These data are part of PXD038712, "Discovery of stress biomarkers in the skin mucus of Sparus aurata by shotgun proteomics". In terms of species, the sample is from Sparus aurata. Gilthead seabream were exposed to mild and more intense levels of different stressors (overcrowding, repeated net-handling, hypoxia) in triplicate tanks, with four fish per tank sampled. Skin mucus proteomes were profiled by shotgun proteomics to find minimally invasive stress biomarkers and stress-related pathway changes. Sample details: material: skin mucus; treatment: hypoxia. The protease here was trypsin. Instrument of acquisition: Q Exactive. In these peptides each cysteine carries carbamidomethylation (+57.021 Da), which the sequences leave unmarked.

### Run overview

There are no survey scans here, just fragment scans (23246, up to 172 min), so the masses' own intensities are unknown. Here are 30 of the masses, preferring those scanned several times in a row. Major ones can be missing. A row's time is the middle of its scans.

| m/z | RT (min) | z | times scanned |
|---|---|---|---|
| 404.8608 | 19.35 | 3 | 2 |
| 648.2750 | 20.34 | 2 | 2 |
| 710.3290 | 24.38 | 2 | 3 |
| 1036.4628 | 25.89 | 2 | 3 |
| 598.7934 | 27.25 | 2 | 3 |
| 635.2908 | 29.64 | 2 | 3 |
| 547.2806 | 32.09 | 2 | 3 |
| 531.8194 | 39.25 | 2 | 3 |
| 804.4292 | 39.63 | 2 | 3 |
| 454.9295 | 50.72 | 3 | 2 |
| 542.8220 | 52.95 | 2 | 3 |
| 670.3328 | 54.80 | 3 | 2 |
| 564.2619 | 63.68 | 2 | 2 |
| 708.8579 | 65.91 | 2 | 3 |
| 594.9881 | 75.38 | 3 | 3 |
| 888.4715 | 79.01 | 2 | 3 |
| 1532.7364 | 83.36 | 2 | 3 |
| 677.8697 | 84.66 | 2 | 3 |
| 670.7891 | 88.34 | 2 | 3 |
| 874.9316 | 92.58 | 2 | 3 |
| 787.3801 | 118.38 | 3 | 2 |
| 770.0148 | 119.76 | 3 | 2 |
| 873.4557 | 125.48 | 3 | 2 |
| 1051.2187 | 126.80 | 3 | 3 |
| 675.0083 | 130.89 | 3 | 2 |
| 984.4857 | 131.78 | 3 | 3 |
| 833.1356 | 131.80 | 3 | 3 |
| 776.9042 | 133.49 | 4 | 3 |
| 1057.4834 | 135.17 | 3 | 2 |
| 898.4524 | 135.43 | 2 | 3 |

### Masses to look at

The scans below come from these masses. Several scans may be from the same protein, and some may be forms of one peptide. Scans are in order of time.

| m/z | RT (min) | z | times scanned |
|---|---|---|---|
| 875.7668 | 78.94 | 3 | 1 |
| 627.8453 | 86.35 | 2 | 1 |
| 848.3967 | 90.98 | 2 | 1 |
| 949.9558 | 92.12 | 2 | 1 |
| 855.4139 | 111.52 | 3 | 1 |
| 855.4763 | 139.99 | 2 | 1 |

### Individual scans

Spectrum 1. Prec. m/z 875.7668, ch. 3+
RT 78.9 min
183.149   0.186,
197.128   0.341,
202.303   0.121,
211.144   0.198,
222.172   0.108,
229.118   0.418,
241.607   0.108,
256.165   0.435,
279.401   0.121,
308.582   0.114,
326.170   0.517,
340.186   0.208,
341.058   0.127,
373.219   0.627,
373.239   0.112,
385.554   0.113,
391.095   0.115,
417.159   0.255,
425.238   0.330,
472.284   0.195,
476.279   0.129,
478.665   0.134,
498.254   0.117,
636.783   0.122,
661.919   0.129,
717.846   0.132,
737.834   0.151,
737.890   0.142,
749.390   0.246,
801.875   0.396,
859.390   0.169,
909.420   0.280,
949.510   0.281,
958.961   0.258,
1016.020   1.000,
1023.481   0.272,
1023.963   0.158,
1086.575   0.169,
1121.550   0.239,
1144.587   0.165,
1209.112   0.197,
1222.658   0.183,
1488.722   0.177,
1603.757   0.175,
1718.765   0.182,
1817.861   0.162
Suggested sequence: GVVEPVEVVDN(+0.98)GDQTHTVNYVPTR, 80%; alternatively GVVEPVEVVDNGDQ(+0.98)THTVNYVPTR, 5%
Positional isomers that this scan does not fully resolve.
Fragment annotation, assuming the first: 373.22 [y3]; 472.28 [y4]; 749.39 [y6]; 949.51 [y8]; 1086.58 [y9]; 801.88 [y14^2]; 859.39 [y15^2]; 256.17 [b3]; 326.17 [int VEP]; 425.24 [int VVEP]

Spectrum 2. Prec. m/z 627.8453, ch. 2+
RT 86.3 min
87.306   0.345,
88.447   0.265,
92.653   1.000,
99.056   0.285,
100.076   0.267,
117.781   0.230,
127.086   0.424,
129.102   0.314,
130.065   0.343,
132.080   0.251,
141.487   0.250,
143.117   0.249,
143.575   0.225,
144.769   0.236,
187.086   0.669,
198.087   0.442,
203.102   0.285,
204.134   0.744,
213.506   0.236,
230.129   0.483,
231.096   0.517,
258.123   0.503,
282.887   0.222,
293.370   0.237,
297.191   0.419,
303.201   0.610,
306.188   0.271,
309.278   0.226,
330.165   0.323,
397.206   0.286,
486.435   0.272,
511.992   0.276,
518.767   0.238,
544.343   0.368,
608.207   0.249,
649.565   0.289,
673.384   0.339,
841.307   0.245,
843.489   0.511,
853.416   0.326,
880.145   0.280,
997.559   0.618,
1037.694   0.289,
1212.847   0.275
Suggested sequence: AWGPGLEAGIVGK, 99%
Fragment annotation: 204.13 [y2]; 303.20 [y3]; 544.34 [y6]; 673.38 [y7]; 843.49 [y9]; 997.56 [y11]; 258.12 [b2]; 129.10 [y1-H2O]; 230.13 [a2]; 397.21 [int PGLE]

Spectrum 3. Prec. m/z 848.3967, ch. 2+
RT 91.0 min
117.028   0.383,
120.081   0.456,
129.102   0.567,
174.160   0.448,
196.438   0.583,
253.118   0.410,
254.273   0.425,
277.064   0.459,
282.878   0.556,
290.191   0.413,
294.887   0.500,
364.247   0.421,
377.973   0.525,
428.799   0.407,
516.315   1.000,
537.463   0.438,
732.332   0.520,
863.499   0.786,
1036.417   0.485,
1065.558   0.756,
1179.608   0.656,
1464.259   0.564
Suggested sequence: ADQDSNSDSFIEVIR, 90%
Fragment annotation: 516.32 [y4]; 863.50 [y7]; 1065.56 [y9]; 1179.61 [y10]; 120.08 [immonium F]

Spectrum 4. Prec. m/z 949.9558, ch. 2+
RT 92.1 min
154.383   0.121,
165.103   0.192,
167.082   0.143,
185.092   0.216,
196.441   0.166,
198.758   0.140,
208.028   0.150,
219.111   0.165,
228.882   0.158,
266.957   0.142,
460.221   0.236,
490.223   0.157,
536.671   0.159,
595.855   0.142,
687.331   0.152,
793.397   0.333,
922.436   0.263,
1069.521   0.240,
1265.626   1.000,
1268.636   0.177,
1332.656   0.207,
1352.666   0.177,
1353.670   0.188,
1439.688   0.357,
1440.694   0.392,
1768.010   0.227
Suggested sequence: PSFQSSPVFEGVYNNAR, 90%
Fragment annotation: 793.40 [y7]; 922.44 [y8]; 1069.52 [y9]; 1265.63 [y11]; 1352.67 [y12]; 1439.69 [y13]; 185.09 [b2]; 460.22 [b4]; 167.08 [b2-H2O]; 1353.67 [y12+i]; 1440.69 [y13+i]

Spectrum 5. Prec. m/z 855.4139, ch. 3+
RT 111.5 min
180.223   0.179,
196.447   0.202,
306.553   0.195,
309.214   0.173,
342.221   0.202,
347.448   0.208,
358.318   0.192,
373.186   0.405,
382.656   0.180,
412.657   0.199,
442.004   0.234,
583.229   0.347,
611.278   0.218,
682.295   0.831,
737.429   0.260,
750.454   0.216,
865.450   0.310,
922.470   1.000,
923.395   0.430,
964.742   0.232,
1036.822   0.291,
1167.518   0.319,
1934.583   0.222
Suggested sequence: YN(-17.03)GQHVPGSPFQFTVGPLGEGGAHK, 25%; alternatively YNGQ(-17.03)HVPGSPFQFTVGPLGEGGAHK, 10%
Positional isomers that this scan does not fully resolve.
Fragment annotation, assuming the first: 865.45 [y9]; 922.47 [y10]; 583.23 [b5]; 682.30 [b6]; 923.40 [b9]; 1167.52 [b11]; 373.19 [int PFQ]

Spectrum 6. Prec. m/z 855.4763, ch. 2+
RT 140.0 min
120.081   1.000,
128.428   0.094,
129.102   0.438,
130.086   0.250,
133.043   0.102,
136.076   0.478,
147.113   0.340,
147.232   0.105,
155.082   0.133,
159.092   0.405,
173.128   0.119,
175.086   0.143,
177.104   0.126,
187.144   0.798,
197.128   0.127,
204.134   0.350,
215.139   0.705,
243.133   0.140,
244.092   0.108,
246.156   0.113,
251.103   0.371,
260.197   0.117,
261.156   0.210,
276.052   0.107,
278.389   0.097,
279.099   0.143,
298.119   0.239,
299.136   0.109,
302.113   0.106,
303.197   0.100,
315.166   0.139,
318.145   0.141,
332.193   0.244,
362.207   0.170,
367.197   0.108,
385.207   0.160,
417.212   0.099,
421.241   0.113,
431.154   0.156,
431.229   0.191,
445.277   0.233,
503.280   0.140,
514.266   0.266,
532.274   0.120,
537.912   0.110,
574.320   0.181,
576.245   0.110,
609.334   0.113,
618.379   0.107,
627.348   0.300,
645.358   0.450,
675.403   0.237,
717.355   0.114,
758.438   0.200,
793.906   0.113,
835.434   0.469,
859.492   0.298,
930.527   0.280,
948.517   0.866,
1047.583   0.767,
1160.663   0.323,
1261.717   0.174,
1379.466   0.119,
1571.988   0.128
Suggested sequence: TLFSTIVLCGGSTLIK, 99%
Fragment annotation: 147.11 [y1]; 260.20 [y2]; 618.38 [y6]; 675.40 [y7]; 835.43 [y8]; 948.52 [y9]; 1047.58 [y10]; 1160.66 [y11]; 1261.72 [y12]; 215.14 [b2]; 362.21 [b3]; 129.10 [y1-H2O]; 130.09 [y1-NH3]; 197.13 [b2-H2O]; 431.23 [b4-H2O]; 532.27 [b5-H2O]; 645.36 [b6-H2O]; 187.14 [a2]; 120.08 [immonium F]; 133.04 [immonium C(cam)]

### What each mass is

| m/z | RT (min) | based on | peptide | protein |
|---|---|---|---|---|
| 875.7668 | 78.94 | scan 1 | GVVEPVEVVDN(+0.98)GDQTHTVNYVPTR (site uncertain) | flna |
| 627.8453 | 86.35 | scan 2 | AWGPGLEAGIVGK | flna |
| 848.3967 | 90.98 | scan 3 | ADQDSNSDSFIEVIR | OPTN |
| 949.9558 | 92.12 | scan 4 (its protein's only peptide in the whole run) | PSFQSSPVFEGVYNNAR | Ataxin-2-like protein (A0A671YLL6) (rests on one peptide) |
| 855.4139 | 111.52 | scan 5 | YN(-17.03)GQHVPGSPFQFTVGPLGEGGAHK (only a guess) | flna, if the peptide is right |
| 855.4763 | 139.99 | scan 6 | TLFSTIVLCGGSTLIK | ACTR1A |

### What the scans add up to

- Scans 1 and 2: 2 peptides of Filamin A (flna, A0A671TL89). These scans cover residues 582-594 and 1424-1447 of its 2561 residues. Scan 5 may belong here too.